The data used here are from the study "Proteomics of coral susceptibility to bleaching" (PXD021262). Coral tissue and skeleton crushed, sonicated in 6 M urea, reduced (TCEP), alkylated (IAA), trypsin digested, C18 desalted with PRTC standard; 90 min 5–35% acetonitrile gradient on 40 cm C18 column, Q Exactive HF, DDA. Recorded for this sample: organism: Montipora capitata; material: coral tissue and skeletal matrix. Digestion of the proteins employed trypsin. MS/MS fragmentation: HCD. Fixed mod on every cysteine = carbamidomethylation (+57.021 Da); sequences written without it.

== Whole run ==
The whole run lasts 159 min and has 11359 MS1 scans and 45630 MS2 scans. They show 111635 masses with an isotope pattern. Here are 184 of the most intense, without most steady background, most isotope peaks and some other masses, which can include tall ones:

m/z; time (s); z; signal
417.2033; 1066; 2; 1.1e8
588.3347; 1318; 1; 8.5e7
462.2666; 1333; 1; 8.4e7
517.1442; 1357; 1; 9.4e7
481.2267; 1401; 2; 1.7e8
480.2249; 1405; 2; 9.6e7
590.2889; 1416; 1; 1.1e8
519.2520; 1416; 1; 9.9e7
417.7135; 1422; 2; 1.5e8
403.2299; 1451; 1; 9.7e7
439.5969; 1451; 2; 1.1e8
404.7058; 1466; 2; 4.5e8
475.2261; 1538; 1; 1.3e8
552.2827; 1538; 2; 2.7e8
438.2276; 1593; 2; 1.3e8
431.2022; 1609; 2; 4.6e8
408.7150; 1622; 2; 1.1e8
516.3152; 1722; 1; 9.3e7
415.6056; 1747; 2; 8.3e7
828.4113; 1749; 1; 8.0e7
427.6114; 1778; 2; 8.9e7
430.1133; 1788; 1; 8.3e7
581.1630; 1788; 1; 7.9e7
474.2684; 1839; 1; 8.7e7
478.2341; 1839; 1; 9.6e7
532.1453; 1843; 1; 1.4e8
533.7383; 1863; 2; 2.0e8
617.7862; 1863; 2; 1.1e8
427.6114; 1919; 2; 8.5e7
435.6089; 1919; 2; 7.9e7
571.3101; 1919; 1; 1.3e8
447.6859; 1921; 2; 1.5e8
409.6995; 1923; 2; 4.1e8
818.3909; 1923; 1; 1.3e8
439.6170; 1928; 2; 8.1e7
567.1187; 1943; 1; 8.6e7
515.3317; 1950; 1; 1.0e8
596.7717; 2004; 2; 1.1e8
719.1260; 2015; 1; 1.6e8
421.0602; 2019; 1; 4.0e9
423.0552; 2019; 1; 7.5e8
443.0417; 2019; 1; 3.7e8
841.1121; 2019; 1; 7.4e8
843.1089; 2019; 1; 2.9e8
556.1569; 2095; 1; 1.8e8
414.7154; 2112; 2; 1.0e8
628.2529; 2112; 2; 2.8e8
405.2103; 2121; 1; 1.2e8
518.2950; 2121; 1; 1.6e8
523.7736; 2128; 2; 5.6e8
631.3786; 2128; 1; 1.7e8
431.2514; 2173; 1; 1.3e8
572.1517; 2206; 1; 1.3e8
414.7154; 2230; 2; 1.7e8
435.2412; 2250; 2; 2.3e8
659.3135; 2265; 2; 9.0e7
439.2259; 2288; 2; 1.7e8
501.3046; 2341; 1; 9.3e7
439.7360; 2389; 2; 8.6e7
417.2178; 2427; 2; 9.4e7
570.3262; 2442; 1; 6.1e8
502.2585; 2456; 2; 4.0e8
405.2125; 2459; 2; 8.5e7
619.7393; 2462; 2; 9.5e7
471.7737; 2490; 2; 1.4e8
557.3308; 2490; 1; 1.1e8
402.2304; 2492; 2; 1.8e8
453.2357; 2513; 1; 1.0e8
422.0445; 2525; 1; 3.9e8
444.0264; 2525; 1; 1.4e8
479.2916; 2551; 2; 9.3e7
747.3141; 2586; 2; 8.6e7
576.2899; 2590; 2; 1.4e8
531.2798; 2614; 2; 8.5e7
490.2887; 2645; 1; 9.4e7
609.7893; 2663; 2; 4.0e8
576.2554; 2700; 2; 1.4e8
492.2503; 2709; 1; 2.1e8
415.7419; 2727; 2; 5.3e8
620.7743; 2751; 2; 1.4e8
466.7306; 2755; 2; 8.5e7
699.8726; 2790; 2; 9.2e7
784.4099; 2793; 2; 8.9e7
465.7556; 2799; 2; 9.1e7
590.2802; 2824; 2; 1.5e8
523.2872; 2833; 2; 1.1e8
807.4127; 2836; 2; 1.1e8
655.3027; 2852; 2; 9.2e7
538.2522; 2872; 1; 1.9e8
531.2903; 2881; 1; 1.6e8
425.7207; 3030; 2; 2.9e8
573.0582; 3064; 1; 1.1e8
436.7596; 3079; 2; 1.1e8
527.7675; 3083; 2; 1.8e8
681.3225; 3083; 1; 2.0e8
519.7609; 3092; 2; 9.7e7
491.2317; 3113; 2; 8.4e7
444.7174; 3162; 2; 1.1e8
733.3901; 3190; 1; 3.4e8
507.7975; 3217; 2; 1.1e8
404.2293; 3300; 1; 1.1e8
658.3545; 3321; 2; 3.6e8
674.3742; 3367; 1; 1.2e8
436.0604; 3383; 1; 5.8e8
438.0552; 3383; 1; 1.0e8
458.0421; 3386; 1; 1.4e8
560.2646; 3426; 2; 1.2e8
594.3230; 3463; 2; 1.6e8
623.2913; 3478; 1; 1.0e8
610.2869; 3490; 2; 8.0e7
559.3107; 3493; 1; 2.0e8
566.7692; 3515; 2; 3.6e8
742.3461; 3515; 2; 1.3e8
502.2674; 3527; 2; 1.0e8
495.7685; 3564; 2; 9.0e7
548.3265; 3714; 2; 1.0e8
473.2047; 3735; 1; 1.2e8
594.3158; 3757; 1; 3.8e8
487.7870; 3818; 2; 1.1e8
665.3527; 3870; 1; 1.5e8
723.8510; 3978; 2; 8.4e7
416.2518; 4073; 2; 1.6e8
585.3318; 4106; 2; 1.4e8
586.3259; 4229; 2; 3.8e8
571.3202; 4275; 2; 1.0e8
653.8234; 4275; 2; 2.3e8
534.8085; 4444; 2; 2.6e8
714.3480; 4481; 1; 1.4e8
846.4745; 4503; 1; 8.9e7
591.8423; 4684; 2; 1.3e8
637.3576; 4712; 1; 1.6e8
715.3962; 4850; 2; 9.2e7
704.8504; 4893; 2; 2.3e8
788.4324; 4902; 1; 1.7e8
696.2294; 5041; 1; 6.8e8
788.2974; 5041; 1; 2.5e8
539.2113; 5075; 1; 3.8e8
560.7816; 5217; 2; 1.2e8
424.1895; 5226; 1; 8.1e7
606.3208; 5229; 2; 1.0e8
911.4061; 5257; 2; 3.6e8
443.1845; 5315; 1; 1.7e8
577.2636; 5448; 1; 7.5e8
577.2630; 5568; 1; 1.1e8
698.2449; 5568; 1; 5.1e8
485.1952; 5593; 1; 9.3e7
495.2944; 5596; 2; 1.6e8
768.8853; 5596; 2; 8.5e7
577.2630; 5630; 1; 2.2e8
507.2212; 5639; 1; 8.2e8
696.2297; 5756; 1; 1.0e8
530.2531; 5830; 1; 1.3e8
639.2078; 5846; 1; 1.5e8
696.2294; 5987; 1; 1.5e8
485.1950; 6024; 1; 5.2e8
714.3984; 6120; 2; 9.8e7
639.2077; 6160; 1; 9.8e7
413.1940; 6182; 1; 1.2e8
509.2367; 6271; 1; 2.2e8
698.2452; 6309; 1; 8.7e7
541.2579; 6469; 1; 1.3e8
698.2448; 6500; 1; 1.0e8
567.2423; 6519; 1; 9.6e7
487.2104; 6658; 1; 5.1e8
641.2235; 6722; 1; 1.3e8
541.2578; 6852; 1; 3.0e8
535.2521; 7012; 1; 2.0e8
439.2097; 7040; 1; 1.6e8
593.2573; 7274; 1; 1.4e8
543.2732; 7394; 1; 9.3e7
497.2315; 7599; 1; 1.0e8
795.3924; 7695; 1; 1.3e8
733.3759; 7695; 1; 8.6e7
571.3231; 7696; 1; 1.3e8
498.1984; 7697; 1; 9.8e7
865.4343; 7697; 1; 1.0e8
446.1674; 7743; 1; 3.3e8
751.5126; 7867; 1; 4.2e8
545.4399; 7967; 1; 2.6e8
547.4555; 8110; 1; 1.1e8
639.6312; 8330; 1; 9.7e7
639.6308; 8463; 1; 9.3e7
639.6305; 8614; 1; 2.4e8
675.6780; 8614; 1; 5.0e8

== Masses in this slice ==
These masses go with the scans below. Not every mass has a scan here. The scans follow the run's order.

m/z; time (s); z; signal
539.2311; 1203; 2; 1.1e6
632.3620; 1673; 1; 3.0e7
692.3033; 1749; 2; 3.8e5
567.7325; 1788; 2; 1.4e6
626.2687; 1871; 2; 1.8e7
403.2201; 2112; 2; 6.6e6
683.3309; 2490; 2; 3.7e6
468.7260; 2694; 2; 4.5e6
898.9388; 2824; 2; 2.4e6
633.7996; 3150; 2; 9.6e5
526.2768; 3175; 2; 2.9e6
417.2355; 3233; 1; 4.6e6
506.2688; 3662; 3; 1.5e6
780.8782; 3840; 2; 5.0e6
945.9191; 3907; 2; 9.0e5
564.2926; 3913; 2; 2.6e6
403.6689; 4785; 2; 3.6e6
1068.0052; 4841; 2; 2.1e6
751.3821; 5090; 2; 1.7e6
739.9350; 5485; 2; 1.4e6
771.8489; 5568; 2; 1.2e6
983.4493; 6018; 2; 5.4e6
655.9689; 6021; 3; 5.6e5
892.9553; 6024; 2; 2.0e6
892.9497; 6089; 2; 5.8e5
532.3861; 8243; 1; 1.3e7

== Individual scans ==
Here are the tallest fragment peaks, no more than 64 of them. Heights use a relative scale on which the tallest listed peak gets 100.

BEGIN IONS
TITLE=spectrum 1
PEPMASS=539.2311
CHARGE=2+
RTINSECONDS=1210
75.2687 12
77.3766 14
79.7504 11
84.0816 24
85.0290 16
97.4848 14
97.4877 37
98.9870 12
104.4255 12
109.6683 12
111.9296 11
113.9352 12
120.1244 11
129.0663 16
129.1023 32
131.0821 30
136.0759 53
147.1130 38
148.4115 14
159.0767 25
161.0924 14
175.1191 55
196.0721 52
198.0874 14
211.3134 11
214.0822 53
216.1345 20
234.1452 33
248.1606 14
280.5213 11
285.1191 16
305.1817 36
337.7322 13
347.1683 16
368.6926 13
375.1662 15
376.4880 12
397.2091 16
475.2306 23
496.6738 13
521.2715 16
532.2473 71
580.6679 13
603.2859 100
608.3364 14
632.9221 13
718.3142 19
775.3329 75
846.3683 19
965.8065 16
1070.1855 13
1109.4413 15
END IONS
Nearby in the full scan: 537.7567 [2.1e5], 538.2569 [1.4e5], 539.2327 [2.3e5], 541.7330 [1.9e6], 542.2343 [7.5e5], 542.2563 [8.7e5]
Fragment matches:
y1	175.12
y3	347.17
y5	475.23
y6	532.25
y7	603.29
y8	718.31
y9	775.33
y10	846.37
b3-18	214.08
b4-18	285.12
Sequences that fit:
  GSSAGDAGGAGDR: very likely

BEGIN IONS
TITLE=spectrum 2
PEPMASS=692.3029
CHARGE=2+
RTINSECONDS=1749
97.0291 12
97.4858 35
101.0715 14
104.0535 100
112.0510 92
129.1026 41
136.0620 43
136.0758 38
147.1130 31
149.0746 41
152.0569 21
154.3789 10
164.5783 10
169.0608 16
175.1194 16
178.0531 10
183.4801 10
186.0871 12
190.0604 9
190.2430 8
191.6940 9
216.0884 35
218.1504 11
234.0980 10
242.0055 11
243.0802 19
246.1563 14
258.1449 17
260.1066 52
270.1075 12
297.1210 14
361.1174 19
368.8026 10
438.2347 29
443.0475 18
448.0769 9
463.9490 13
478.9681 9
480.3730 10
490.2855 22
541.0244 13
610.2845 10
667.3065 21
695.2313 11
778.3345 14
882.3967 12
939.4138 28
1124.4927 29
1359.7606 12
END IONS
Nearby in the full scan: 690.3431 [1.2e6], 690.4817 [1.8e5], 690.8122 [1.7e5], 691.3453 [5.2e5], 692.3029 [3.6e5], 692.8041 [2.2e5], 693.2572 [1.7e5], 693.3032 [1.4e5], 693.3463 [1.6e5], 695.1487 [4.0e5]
Fragment matches:
y1	147.11
y3	438.23
y5	610.28
y6	667.31
y8	882.40
y9	939.41
y11	1124.49
b2	260.11
y1-18	129.10
y2-17	258.14
y7-17	778.33
b2-17	243.08
imm(Q)	101.07
imm(M)	104.05
imm(Y)	136.08
Sequences that fit:
  MQGQGSQGGDYQK: near certain

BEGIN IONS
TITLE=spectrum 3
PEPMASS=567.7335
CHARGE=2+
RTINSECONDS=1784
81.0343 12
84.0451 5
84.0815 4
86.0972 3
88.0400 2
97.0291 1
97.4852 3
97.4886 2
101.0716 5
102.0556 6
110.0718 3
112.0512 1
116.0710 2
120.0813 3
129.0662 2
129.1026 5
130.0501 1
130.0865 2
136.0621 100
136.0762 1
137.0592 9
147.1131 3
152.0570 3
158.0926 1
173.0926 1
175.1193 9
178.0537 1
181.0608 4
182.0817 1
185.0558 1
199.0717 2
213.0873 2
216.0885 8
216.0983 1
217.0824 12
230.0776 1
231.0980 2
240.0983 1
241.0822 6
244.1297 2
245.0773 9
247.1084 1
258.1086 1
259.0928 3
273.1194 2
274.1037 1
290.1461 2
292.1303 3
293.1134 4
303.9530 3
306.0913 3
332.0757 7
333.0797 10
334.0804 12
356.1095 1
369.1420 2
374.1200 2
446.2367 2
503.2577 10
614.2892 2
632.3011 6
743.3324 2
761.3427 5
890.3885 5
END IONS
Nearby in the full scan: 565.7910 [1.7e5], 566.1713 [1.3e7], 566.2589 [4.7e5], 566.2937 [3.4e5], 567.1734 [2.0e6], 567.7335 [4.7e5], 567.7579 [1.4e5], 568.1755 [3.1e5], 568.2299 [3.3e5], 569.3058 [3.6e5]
Fragment matches:
y1	175.12
y2	290.15
y4	446.24
y5	503.26
y6	632.30
y7	761.34
y8	890.39
b2	245.08
b3	374.12
y1-17	158.09
y2-17	273.12
y6-18	614.29
y7-18	743.33
b3-18	356.11
a1	88.04
a2	217.08
imm(E-18)	84.05
imm(E)	102.06
Sequences that fit:
  DEEEEGGVDR: near certain

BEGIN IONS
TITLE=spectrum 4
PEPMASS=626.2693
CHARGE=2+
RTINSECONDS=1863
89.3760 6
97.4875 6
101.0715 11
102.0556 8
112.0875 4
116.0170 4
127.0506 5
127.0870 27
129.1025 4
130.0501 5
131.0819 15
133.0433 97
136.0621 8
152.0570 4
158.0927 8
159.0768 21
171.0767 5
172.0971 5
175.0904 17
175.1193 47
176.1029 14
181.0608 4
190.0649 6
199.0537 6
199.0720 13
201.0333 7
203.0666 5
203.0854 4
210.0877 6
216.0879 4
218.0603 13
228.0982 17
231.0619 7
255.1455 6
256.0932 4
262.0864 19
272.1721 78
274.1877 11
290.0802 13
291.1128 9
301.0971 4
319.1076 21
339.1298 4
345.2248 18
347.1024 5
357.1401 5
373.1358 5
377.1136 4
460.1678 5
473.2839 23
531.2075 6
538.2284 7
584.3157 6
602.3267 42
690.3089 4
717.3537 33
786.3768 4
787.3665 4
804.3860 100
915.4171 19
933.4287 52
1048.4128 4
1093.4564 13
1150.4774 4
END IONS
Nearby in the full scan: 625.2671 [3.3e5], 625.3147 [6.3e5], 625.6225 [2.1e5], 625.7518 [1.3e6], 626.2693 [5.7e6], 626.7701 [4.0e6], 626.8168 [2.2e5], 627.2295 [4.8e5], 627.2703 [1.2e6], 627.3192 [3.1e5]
Fragment matches:
y1	175.12
y2	274.19
y3	345.22
y4	473.28
y5	602.33
y6	717.35
y7	804.39
y8	933.43
y9	1093.46
y10	1150.48
b2	159.08
b3	319.11
y1-17	158.09
y5-18	584.32
y7-18	786.38
y7-17	787.37
y8-18	915.42
y9-18(2+)	538.23
b3-18	301.10
a2	131.08
a3	291.11
int GC-28	190.06
int SD	203.07
int GC	218.06
int CE-28	262.09
int CE	290.08
int GCE	347.10
int DEQ	373.14
int CES	377.11
int SDEQ	460.17
imm(Q)	101.07
imm(E)	102.06
imm(R-17)	112.09
imm(C(cam))	133.04
Sequences that fit:
  TGCESDEQAVR: near certain

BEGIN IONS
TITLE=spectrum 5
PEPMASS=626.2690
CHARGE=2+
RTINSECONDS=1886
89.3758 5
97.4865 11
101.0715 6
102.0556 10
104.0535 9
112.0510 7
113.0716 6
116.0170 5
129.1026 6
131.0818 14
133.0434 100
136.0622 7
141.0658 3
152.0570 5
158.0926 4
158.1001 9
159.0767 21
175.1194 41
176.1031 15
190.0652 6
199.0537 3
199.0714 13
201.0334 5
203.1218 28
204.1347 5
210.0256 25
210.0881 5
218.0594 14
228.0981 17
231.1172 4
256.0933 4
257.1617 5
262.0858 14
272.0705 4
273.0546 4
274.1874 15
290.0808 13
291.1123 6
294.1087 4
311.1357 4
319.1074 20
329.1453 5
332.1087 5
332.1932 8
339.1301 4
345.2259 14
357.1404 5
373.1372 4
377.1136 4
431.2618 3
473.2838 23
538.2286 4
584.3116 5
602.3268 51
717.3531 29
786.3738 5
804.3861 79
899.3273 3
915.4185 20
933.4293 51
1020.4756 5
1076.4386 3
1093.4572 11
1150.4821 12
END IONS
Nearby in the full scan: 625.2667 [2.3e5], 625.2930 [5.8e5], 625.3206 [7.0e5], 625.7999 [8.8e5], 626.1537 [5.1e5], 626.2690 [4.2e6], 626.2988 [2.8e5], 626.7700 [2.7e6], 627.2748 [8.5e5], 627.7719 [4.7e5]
The same precursor as scan 4 and at about the same time. Shared peaks include scan 4's y3, y4, y5, y6, y7, y8, y9 and y10.
Fragment matches:
y1	175.12
y2	274.19
y3	345.23
y4	473.28
y5	602.33
y6	717.35
y7	804.39
y8	933.43
y9	1093.46
y10	1150.48
b2	159.08
b3	319.11
y1-17	158.09
y2-17	257.16
y5-18	584.31
y7-18	786.37
y8-18	915.42
y9-17	1076.44
y9-18(2+)	538.23
b2-18	141.07
a2	131.08
a3	291.11
int GC-28	190.07
int GC	218.06
int CE-28	262.09
int CE-18	272.07
int CE	290.08
int EQA-18	311.14
int EQA	329.15
int ESD	332.11
int DEQ	373.14
int CES	377.11
imm(Q)	101.07
imm(E)	102.06
imm(C(cam))	133.04
Sequences that fit:
  TGCESDEQAVR: near certain

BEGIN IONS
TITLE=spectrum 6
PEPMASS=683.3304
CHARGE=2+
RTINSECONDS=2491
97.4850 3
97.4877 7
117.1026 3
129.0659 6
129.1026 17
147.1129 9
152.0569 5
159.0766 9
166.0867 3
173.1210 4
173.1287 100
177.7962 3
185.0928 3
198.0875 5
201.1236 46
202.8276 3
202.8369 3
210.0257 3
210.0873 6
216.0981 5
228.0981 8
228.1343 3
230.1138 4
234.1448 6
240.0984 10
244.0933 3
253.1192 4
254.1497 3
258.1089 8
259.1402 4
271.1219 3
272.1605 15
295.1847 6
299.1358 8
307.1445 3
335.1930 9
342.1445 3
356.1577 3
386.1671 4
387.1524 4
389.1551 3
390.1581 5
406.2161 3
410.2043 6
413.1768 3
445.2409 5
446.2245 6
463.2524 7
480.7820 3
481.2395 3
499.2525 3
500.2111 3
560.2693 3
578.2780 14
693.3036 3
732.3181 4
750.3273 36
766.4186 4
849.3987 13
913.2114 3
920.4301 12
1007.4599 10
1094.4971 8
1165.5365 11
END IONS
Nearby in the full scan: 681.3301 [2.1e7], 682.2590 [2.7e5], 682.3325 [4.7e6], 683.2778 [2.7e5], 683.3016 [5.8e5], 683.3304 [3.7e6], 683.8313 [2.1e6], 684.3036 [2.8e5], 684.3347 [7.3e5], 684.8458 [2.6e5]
Fragment matches:
y1	147.11
y2	234.14
y3	335.19
y4	463.25
y5	578.28
y6	693.30
y7	750.33
y8	849.40
y9	920.43
y10	1007.46
y11	1094.50
y12	1165.54
b2	201.12
b3	272.16
b5	446.22
y1-18	129.10
y4-18	445.24
y5-18	560.27
y7-18	732.32
b3-18	254.15
b6-18	499.25
a2	173.13
int AS	159.08
int DQ-28	216.10
int AVG	228.13
int QT	230.11
int DQ	244.09
int VGDD	387.15
Sequences that fit:
  SIASSAVGDDQTSK: near certain

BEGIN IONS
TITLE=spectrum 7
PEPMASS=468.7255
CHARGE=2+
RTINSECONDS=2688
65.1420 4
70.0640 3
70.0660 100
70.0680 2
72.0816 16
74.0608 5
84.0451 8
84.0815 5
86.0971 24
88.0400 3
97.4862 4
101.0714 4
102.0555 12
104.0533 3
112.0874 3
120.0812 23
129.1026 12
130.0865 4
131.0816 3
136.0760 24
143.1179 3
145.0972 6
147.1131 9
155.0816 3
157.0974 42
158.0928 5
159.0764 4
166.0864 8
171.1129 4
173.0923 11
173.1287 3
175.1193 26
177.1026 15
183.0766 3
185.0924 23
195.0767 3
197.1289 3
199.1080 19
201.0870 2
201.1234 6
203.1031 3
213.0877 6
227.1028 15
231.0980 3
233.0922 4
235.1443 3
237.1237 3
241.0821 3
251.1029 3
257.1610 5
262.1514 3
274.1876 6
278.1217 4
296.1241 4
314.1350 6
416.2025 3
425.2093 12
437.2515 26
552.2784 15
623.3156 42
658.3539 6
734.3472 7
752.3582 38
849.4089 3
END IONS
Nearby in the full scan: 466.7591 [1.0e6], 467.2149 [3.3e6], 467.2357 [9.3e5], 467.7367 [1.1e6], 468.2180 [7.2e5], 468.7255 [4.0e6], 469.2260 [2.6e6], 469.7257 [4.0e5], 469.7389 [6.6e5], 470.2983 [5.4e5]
Fragment matches:
y1	175.12
y2	274.19
y3	437.25
y4	552.28
y5	623.32
y6	752.36
y7	849.41
y7(2+)	425.21
b2	185.09
b3	314.14
y1-17	158.09
y2-17	257.16
y6-18	734.35
y7-18(2+)	416.20
b3-18	296.12
a2	157.10
int EA-28	173.09
int EA-18	183.08
int PE-28	199.11
int EA	201.09
int PE	227.10
imm(P)	70.07
imm(V)	72.08
imm(E-18)	84.05
imm(D)	88.04
imm(E)	102.06
imm(R-17)	112.09
imm(Y)	136.08
Sequences that fit:
  SPEADYVR: near certain

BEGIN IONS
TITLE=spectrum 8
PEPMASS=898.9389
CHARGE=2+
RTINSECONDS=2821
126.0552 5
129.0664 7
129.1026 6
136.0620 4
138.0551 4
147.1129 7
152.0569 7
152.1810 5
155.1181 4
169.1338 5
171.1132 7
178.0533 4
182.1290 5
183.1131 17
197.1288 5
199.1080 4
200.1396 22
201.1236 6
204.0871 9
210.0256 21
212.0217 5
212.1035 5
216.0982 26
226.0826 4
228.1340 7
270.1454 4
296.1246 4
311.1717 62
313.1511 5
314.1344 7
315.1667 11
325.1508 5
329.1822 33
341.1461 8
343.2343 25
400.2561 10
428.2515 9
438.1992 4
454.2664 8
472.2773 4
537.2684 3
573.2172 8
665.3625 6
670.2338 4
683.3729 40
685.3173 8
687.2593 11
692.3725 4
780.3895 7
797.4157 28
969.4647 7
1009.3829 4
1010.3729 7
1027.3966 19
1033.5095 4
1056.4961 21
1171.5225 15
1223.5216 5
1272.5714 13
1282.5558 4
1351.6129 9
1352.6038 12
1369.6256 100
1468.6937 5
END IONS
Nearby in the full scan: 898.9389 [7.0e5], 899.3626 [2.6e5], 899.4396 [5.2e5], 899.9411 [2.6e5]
Fragment matches:
y1	147.11
y3	343.23
y4	472.28
y6	683.37
y7	797.42
y9	969.46
y10	1056.50
y11	1171.52
y12	1272.57
y13	1369.63
y13(2+)	685.32
y14	1468.69
b2	201.12
b3	329.18
b4	428.25
y1-18	129.10
y4-18	454.27
y6-18	665.36
y7-17	780.39
y13-18	1351.61
y13-17	1352.60
b2-18	183.11
b3-18	311.17
a4	400.26
int VP-28	169.13
int PT-28	171.11
int VP	197.13
int PT	199.11
int QV-28	200.14
int NP	212.10
int SQ	216.10
int QV	228.13
int PTD-18	296.12
int PTD	314.13
int SQV	315.17
int PNE	341.15
int PNEP	438.20
int PNEPV	537.27
int PTDSGD	573.22
Sequences that fit:
  ISQVPTDSGDNPNEPVK: near certain

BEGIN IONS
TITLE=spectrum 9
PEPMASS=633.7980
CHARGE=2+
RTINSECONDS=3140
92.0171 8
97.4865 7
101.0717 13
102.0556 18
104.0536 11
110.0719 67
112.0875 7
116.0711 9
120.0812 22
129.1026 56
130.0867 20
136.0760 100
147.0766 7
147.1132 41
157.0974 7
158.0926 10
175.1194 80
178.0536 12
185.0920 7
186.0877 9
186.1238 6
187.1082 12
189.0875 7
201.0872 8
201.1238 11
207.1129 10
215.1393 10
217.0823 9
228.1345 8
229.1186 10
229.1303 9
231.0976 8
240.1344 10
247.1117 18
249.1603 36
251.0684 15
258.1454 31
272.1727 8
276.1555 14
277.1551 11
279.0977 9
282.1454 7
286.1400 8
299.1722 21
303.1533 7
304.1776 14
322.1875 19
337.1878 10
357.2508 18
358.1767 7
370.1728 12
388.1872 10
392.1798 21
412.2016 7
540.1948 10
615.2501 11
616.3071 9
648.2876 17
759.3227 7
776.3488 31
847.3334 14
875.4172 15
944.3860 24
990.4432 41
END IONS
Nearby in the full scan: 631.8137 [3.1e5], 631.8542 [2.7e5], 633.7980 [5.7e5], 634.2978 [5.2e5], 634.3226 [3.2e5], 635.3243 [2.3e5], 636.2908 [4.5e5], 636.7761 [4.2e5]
Fragment matches:
y1	175.12
y5	648.29
y6	776.35
y7	875.42
y8	990.44
b2	277.16
b3	392.18
y1-17	158.09
y6-17	759.32
a2	249.16
imm(Q)	101.07
imm(M)	104.05
imm(R-17)	112.09
imm(Y)	136.08
Sequences that fit:
  LYDVQNNNMR: near certain

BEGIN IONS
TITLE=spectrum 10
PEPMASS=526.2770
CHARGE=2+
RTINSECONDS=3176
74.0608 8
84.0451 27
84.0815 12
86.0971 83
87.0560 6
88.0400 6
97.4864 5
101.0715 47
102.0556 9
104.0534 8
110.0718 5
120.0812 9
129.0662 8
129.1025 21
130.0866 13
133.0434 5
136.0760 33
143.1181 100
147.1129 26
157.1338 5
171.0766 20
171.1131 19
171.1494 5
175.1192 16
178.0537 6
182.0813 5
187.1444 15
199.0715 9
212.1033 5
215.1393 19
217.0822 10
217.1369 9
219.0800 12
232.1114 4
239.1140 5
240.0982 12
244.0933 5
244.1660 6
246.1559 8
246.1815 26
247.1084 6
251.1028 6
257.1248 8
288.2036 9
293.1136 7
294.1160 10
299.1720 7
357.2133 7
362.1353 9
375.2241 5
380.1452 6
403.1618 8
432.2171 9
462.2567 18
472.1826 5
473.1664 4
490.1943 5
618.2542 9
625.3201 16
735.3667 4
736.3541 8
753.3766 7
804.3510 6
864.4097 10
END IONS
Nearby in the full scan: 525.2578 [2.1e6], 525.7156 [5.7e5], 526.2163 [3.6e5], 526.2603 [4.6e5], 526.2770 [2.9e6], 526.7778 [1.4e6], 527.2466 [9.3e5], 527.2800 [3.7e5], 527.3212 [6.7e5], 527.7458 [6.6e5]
Fragment matches:
y1	147.11
y2	246.18
y3	375.22
y4	462.26
y5	625.32
y6	753.38
b2	171.11
b3	299.17
y1-18	129.10
y1-17	130.09
y3-18	357.21
y6-18	735.37
y6-17	736.35
y7-17	864.41
y7-18(2+)	432.22
a2	143.12
int SE-18	199.07
int SE	217.08
int YS	251.10
int QQ	257.12
int YSE-18	362.14
int YSE	380.15
imm(E-18)	84.05
imm(K-17)	84.08
imm(L/I)	86.10
imm(Q)	101.07
imm(E)	102.06
imm(Y)	136.08
Sequences that fit:
  GLQQYSEVK: near certain

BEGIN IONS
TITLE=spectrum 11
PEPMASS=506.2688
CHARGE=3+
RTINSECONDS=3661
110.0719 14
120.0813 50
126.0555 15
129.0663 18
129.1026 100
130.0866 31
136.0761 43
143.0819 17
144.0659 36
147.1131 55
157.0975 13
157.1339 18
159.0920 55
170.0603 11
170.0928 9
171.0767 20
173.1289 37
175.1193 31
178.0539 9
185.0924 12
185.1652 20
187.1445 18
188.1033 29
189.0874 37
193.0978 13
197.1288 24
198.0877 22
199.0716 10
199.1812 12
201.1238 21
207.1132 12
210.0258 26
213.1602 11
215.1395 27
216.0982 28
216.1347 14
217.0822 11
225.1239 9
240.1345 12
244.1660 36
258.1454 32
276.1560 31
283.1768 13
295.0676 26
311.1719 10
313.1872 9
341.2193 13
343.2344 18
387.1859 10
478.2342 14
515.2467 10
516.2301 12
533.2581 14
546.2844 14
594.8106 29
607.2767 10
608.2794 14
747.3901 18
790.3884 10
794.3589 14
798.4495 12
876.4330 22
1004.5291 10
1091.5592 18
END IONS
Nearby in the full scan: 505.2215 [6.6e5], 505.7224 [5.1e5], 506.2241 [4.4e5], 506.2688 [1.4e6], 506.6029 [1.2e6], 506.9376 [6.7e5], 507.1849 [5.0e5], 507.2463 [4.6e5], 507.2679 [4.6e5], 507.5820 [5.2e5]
Fragment matches:
y1	147.11
y2	276.16
y4	533.26
y6	747.39
y7	876.43
y8	1004.53
y9	1091.56
y9(2+)	546.28
y10(2+)	594.81
b2	216.10
y1-18	129.10
y1-17	130.09
y2-18	258.15
y3-17	387.19
y4-18	515.25
y4-17	516.23
b2-18	198.09
b2-17	199.07
b3-18	311.17
a2	188.10
int PSK	313.19
Sequences that fit:
  NTLPSKETIEQEK: near certain

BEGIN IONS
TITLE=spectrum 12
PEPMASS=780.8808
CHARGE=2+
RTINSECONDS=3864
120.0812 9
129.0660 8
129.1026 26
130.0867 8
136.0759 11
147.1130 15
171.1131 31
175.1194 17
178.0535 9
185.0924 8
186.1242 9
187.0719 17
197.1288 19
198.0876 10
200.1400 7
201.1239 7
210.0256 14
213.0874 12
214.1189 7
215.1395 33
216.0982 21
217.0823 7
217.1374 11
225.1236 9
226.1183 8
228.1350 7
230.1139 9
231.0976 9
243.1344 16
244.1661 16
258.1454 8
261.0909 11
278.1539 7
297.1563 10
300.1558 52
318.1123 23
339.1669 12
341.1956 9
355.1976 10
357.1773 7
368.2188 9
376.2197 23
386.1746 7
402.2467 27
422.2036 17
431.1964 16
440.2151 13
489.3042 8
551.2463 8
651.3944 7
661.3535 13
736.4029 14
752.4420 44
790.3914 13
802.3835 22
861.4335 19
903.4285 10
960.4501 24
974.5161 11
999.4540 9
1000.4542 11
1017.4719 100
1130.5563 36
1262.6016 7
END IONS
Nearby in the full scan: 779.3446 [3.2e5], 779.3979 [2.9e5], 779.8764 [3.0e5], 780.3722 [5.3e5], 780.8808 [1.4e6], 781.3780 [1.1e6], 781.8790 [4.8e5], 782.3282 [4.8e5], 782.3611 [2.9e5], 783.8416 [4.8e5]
Fragment matches:
y1	175.12
y3	402.25
y7	802.38
y8	903.43
y9	960.45
y10	1017.47
y11	1130.56
b2	171.11
b3	300.16
b4	431.20
y10-18	999.45
y10-17	1000.45
int GGT-18	198.09
int GGT	216.10
int LGG	228.14
int GEM	318.11
Sequences that fit:
  LGEMLGGTGNNDNLR: near certain

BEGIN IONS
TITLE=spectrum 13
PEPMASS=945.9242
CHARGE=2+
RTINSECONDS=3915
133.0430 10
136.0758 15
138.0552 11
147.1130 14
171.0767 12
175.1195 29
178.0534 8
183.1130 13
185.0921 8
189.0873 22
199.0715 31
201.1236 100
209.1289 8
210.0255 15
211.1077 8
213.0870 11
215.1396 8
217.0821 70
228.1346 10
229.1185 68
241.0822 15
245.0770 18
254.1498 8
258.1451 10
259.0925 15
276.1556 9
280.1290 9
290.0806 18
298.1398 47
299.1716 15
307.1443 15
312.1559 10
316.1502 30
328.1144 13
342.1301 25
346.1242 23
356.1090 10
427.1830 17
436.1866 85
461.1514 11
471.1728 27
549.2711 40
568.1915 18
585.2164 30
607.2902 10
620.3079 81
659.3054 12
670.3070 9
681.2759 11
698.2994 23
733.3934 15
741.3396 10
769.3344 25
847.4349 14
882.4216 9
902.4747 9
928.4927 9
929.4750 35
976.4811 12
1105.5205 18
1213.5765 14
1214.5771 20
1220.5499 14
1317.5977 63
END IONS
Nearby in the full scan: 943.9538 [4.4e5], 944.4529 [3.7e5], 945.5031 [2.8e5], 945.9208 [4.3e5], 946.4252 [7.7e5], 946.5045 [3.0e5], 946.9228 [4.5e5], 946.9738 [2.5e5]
Fragment matches:
y1	147.11
y2	276.16
y3	436.19
y4	549.27
y5	620.31
y6	733.39
y7	847.43
y8	976.48
y9	1105.52
y10	1220.55
y11	1317.60
y11(2+)	659.31
b2	229.12
b3	316.15
y2-18	258.15
b2-18	211.11
b3-18	298.14
b4-18	427.18
a2	201.12
int PD-28	185.09
int SE-28	189.09
int SE-18	199.07
int PD	213.09
int SE	217.08
int NI	228.13
int EE-18	241.08
int DE	245.08
int EE	259.09
int CE	290.08
int NIA	299.17
int SEE-18	328.11
int EPD	342.13
int SEE	346.12
int EEPD	471.17
int PDEEN	585.22
int PDEENI	698.30
imm(C(cam))	133.04
Sequences that fit:
  DLSEEPDEENIAICEK: near certain

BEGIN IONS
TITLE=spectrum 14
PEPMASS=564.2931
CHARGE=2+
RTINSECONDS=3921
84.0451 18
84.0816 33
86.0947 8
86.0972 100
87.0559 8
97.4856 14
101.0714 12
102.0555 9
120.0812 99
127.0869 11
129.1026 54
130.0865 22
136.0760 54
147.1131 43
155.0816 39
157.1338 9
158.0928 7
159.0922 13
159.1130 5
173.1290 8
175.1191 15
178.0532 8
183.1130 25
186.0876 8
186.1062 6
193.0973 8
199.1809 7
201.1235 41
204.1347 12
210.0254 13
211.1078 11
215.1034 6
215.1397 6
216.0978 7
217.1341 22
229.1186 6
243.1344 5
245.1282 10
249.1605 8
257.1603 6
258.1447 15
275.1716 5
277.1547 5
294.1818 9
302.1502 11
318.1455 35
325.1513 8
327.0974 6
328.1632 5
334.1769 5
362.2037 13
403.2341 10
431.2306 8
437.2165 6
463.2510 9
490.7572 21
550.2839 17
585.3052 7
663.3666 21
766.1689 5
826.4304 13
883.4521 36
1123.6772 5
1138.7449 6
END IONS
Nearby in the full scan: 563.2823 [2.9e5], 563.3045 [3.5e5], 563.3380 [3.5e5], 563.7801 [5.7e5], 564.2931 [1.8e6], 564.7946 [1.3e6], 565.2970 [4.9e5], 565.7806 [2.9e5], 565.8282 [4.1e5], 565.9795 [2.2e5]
Fragment matches:
y1	147.11
y2	275.17
y3	362.20
y4	463.25
y5	550.28
y6	663.37
y7	826.43
y8	883.45
y9(2+)	490.76
b2	245.13
b3	302.15
y1-18	129.10
y1-17	130.09
y2-18	257.16
y2-17	258.14
a2	217.13
int PG-28	127.09
int PG	155.08
int LS-28	173.13
int LS-18	183.11
int LS	201.12
int SQ	216.10
int YL-28	249.16
int YL	277.15
int PGY	318.15
int GYL	334.18
int PGYL	431.23
imm(Q-17)	84.05
imm(K-17)	84.08
imm(L/I)	86.10
imm(Q)	101.07
imm(F)	120.08
imm(Y)	136.08
Sequences that fit:
  FPGYLSTSQK: near certain

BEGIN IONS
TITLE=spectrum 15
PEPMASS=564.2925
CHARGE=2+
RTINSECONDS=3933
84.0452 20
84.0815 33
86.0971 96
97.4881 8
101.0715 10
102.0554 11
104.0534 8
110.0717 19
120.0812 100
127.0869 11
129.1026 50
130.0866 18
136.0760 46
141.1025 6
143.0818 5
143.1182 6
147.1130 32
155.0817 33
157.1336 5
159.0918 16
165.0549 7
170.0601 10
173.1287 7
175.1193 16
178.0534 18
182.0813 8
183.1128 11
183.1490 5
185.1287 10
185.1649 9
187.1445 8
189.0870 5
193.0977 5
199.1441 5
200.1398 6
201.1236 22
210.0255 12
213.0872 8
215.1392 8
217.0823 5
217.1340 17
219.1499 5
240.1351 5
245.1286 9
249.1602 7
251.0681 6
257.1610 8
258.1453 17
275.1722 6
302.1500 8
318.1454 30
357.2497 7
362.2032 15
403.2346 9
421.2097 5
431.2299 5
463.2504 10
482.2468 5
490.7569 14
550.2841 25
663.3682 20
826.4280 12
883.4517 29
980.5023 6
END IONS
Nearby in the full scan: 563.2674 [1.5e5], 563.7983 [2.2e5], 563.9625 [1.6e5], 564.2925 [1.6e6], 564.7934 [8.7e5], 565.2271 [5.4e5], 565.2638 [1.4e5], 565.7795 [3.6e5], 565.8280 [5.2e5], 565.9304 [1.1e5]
The same precursor as scan 14 and at about the same time. The peaks in common include scan 14's y2, y3, y4, y5, y6, y7, y8 and y9(2+).
Fragment matches:
y1	147.11
y2	275.17
y3	362.20
y4	463.25
y5	550.28
y6	663.37
y7	826.43
y8	883.45
y9	980.50
y9(2+)	490.76
b2	245.13
b3	302.15
y1-18	129.10
y1-17	130.09
y2-18	257.16
y2-17	258.15
y9-17(2+)	482.25
a2	217.13
int PG-28	127.09
int PG	155.08
int LS-28	173.13
int LS-18	183.11
int ST	189.09
int LS	201.12
int PGY	318.15
int GYLS	421.21
int PGYL	431.23
imm(Q-17)	84.05
imm(K-17)	84.08
imm(L/I)	86.10
imm(Q)	101.07
imm(F)	120.08
imm(Y)	136.08
Sequences that fit:
  FPGYLSTSQK: near certain

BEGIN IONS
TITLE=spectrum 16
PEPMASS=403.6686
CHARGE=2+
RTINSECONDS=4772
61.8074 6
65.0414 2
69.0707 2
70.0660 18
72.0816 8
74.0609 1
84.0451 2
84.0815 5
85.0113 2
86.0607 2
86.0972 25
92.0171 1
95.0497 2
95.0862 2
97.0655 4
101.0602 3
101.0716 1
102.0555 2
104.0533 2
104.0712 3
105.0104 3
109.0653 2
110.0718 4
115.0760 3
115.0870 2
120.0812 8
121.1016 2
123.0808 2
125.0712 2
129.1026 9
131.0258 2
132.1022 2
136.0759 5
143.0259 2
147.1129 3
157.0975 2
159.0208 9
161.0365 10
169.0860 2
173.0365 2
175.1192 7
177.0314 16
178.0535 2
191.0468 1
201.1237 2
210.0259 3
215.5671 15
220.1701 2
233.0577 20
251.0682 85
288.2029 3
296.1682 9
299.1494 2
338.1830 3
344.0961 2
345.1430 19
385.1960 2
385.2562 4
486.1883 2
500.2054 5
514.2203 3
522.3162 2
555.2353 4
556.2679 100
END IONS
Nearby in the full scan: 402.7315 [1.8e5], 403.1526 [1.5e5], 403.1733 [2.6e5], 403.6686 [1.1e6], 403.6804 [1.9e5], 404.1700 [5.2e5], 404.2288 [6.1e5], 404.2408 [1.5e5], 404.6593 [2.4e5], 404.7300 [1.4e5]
Fragment matches: none made
Sequences that fit: no confident match

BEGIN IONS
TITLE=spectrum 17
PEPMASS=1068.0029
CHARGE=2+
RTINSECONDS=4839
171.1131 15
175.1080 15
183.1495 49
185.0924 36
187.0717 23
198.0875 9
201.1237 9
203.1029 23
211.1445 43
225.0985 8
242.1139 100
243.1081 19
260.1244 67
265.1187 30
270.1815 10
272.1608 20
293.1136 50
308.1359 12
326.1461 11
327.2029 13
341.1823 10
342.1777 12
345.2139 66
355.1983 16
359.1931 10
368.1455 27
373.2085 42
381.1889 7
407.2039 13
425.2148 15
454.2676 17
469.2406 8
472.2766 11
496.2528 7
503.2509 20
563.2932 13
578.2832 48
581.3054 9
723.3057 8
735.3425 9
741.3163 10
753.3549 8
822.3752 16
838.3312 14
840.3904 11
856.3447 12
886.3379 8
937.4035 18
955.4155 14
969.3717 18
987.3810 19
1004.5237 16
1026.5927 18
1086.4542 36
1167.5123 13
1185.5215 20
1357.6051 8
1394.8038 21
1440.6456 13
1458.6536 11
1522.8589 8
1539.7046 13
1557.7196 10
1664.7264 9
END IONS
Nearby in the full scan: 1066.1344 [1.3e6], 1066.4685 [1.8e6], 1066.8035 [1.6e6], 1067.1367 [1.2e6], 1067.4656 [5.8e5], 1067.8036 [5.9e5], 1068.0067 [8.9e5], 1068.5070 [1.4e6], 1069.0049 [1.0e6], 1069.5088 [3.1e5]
Fragment matches:
y3	368.15
y5	578.28
b2	203.10
b3	260.12
b4	373.21
b5	472.28
b14	1357.61
b15	1458.65
b16	1557.72
y2-18	187.07
b2-18	185.09
b3-18	242.11
b4-18	355.20
b5-18	454.27
b15-18	1440.65
b16-18	1539.70
a2	175.11
a4	345.21
int GIV	270.18
int TGI	272.16
int SHT-18	308.14
int SHT	326.15
int GVSH	381.19
int VSHT	425.21
int PIYE	503.25
Sequences that fit:
  TTGIVMDSGDGVSHTVPIYEG: very likely

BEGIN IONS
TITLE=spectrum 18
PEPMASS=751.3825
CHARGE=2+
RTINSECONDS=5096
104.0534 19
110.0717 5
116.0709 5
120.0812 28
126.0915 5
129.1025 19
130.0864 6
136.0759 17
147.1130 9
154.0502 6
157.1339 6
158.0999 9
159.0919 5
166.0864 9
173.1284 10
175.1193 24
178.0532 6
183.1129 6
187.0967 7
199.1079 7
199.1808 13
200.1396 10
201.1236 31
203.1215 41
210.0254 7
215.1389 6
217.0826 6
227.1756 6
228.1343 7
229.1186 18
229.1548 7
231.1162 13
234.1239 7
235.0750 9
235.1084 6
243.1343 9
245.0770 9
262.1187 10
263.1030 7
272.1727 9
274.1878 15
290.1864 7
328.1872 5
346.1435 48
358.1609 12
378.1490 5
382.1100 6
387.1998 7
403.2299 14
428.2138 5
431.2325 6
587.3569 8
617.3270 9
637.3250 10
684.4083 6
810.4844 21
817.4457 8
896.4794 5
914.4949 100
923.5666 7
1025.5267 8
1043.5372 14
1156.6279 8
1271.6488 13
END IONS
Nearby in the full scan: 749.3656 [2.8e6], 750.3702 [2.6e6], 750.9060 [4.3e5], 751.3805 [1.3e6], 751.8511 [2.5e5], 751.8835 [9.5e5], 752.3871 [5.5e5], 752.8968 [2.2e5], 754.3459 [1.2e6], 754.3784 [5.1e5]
Fragment matches:
y1	175.12
y2	274.19
y3	403.23
y5	617.33
y7	817.45
y8	914.49
y9	1043.54
y10	1156.63
y11	1271.65
b2	231.12
b3	346.14
y8-18	896.48
y9-18	1025.53
a2	203.12
int TV-28	173.13
int TV-18	183.11
int PT	199.11
int TV	201.12
int LE-28	215.14
int DE-28	217.08
int DL	229.12
int LE	243.13
int DE	245.08
int VDL	328.19
int DLE	358.16
imm(M)	104.05
Sequences that fit:
  MVDLEPTVVDEVR: near certain

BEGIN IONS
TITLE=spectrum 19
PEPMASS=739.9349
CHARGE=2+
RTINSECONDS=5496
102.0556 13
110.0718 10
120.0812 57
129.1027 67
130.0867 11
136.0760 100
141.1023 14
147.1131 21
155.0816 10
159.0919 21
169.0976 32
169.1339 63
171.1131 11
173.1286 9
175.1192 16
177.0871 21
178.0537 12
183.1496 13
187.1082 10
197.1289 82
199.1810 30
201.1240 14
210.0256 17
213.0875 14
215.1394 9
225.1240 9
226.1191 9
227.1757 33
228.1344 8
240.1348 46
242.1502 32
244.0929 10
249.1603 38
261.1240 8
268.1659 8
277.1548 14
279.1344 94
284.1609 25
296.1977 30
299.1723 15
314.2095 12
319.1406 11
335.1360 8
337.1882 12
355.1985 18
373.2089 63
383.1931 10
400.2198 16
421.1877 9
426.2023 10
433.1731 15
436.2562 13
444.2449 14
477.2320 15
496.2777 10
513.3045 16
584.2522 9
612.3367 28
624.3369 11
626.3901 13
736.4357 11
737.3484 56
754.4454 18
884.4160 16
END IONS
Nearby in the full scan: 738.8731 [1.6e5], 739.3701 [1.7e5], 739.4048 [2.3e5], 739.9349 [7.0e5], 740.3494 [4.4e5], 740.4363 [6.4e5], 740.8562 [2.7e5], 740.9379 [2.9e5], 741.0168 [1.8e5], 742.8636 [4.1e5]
Fragment matches:
y2	177.09
y4	373.21
y5	444.24
y7	612.34
b2	242.15
b4	400.22
b5	513.30
b7	754.45
y4-18	355.20
b2-17	225.12
b4-17	383.19
b5-17	496.28
b6-17	624.34
b7-18	736.44
Sequences that fit:
  LQTGLQLIPAAPVSA: near certain

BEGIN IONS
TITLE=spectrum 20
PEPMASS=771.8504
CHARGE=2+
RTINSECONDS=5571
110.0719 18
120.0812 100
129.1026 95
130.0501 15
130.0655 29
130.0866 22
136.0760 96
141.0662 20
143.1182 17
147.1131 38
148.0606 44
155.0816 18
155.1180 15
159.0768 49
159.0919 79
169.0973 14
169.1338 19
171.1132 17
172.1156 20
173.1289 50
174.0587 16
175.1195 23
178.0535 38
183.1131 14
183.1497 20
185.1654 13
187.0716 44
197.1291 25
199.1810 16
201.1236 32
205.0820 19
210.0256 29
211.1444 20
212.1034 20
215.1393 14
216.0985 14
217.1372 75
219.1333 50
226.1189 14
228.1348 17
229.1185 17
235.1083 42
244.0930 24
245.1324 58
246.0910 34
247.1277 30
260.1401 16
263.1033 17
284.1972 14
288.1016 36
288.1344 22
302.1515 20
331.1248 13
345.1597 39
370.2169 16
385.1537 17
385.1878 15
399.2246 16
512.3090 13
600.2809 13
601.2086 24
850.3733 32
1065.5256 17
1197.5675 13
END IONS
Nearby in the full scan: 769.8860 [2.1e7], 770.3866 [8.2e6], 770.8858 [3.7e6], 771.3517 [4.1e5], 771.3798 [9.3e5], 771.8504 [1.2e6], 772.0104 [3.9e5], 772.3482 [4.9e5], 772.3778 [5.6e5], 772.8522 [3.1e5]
Fragment matches:
y1	148.06
y2	205.08
y8	850.37
b2	187.07
b3	244.09
b4	331.12
y1-18	130.05
a2	159.08
a3	216.10
int PGF	302.15
imm(F)	120.08
imm(W)	159.09
Sequences that fit:
  GEGSSFKPGFTWGGE: likely

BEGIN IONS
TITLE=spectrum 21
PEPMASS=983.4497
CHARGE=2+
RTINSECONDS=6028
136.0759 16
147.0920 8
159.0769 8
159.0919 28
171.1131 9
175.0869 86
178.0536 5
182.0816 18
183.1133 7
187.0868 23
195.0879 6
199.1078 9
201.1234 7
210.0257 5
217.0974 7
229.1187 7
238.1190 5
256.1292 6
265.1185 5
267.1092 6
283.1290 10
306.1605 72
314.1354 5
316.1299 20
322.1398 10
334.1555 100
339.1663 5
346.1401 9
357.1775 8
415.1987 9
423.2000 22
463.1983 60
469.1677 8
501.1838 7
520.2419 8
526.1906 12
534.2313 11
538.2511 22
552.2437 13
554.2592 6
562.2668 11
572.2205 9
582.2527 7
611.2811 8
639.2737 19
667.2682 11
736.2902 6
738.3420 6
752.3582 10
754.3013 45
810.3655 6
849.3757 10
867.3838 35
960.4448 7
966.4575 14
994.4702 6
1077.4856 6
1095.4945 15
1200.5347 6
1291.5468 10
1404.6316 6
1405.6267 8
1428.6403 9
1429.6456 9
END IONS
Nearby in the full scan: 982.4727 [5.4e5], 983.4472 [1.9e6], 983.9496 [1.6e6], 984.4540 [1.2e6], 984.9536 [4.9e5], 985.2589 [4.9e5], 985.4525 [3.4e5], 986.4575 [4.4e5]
Fragment matches:
y1	182.08
y2	283.13
y5	538.25
y9	960.44
y12	1291.55
y13	1404.63
y14(2+)	752.36
b2	334.16
b3	463.20
b4	562.27
b10	1200.53
b12	1428.64
y2-18	265.12
y3-18	322.14
y5-18	520.24
a2	306.16
int TG	159.08
int GI	171.11
int IS-18	183.11
int HG	195.09
int PT	199.11
int IS	201.12
int EV	229.12
int PTG-18	238.12
int PTG	256.13
int EH	267.11
int DPT	314.14
int WE	316.13
int PTGT	357.18
int WEV	415.20
int HGID	423.20
int SDEH	469.17
imm(Y)	136.08
imm(W)	159.09
y13+i	1405.63
b12+i	1429.65
Sequences that fit:
  FWEVISDEHGIDPTGTY: near certain

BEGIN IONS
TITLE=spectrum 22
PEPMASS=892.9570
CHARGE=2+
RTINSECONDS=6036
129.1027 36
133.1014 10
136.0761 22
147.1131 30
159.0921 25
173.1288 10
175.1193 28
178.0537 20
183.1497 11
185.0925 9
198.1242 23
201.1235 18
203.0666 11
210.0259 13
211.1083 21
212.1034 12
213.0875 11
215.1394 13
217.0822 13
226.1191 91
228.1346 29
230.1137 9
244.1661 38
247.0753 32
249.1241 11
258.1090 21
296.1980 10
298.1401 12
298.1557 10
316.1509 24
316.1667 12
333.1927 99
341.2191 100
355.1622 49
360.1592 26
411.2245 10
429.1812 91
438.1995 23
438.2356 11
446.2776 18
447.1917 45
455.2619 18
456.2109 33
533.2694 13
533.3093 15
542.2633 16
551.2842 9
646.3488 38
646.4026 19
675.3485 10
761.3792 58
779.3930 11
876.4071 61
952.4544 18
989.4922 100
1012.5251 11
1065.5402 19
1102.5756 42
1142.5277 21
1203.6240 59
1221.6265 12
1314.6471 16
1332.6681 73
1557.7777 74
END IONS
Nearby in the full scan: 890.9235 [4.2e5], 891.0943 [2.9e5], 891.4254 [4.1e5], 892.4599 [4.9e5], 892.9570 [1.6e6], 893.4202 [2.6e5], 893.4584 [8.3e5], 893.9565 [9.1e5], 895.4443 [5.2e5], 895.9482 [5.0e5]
Fragment matches:
y1	147.11
y2	244.17
y3	341.22
y4	455.26
y6	675.35
y8	952.45
y9	1065.54
y9(2+)	533.27
y11	1221.63
b2	203.07
b3	316.15
y1-18	129.10
y4-17	438.24
b3-18	298.14
imm(Y)	136.08
Sequences that fit:
  SDIFTGVLYNGYNPPK: very likely

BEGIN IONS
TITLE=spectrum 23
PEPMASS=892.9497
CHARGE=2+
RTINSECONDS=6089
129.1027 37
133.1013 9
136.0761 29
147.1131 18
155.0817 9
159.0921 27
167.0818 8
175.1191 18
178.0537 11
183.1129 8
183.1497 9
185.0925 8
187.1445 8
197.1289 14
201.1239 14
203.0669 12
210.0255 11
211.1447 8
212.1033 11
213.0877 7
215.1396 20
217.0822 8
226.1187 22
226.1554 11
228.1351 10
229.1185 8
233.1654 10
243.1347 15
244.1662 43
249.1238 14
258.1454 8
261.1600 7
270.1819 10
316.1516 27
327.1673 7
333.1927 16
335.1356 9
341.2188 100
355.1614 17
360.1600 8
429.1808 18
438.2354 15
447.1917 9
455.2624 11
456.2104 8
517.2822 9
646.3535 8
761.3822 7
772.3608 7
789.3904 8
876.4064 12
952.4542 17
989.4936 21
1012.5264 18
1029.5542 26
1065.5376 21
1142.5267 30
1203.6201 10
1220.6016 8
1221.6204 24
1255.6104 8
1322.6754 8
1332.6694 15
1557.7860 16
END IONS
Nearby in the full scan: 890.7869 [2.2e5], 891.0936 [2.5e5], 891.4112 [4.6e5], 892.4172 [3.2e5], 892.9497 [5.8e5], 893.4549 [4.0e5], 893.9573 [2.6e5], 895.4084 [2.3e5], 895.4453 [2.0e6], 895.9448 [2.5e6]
The same precursor as scan 22. The peaks in common include that scan's b3, y1, y2, y3, y4, y8, y9 and y11.
Fragment matches:
y1	147.11
y2	244.17
y3	341.22
y4	455.26
y7	789.39
y8	952.45
y9	1065.54
y11	1221.62
y12	1322.68
b2	203.07
b3	316.15
y1-18	129.10
y2-18	226.16
y4-17	438.24
y7-17	772.36
int TGV	258.15
int GVL	270.18
int YNG	335.14
imm(Y)	136.08
Sequences that fit:
  SDIFTGVLYNGYNPPK: near certain

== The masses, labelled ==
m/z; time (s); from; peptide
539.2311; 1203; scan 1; GSSAGDAGGAGDR
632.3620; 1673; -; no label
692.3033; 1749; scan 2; MQGQGSQGGDYQK
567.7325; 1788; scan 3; DEEEEGGVDR
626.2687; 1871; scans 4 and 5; TGCESDEQAVR
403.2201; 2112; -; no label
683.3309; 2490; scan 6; SIASSAVGDDQTSK
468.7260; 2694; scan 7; SPEADYVR
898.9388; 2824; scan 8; ISQVPTDSGDNPNEPVK
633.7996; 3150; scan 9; LYDVQNNNMR
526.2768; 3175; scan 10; GLQQYSEVK
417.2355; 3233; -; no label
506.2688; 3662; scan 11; NTLPSKETIEQEK
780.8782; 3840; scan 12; LGEMLGGTGNNDNLR
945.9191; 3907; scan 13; DLSEEPDEENIAICEK
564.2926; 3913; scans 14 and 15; FPGYLSTSQK
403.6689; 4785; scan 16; no label
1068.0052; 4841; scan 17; TTGIVMDSGDGVSHTVPIYEG
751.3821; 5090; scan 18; MVDLEPTVVDEVR
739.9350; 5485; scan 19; LQTGLQLIPAAPVSA
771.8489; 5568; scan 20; GEGSSFKPGFTWGGE (uncertain)
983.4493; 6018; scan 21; FWEVISDEHGIDPTGTY
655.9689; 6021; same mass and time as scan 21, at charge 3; FWEVISDEHGIDPTGTY
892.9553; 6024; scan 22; SDIFTGVLYNGYNPPK
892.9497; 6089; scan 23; SDIFTGVLYNGYNPPK
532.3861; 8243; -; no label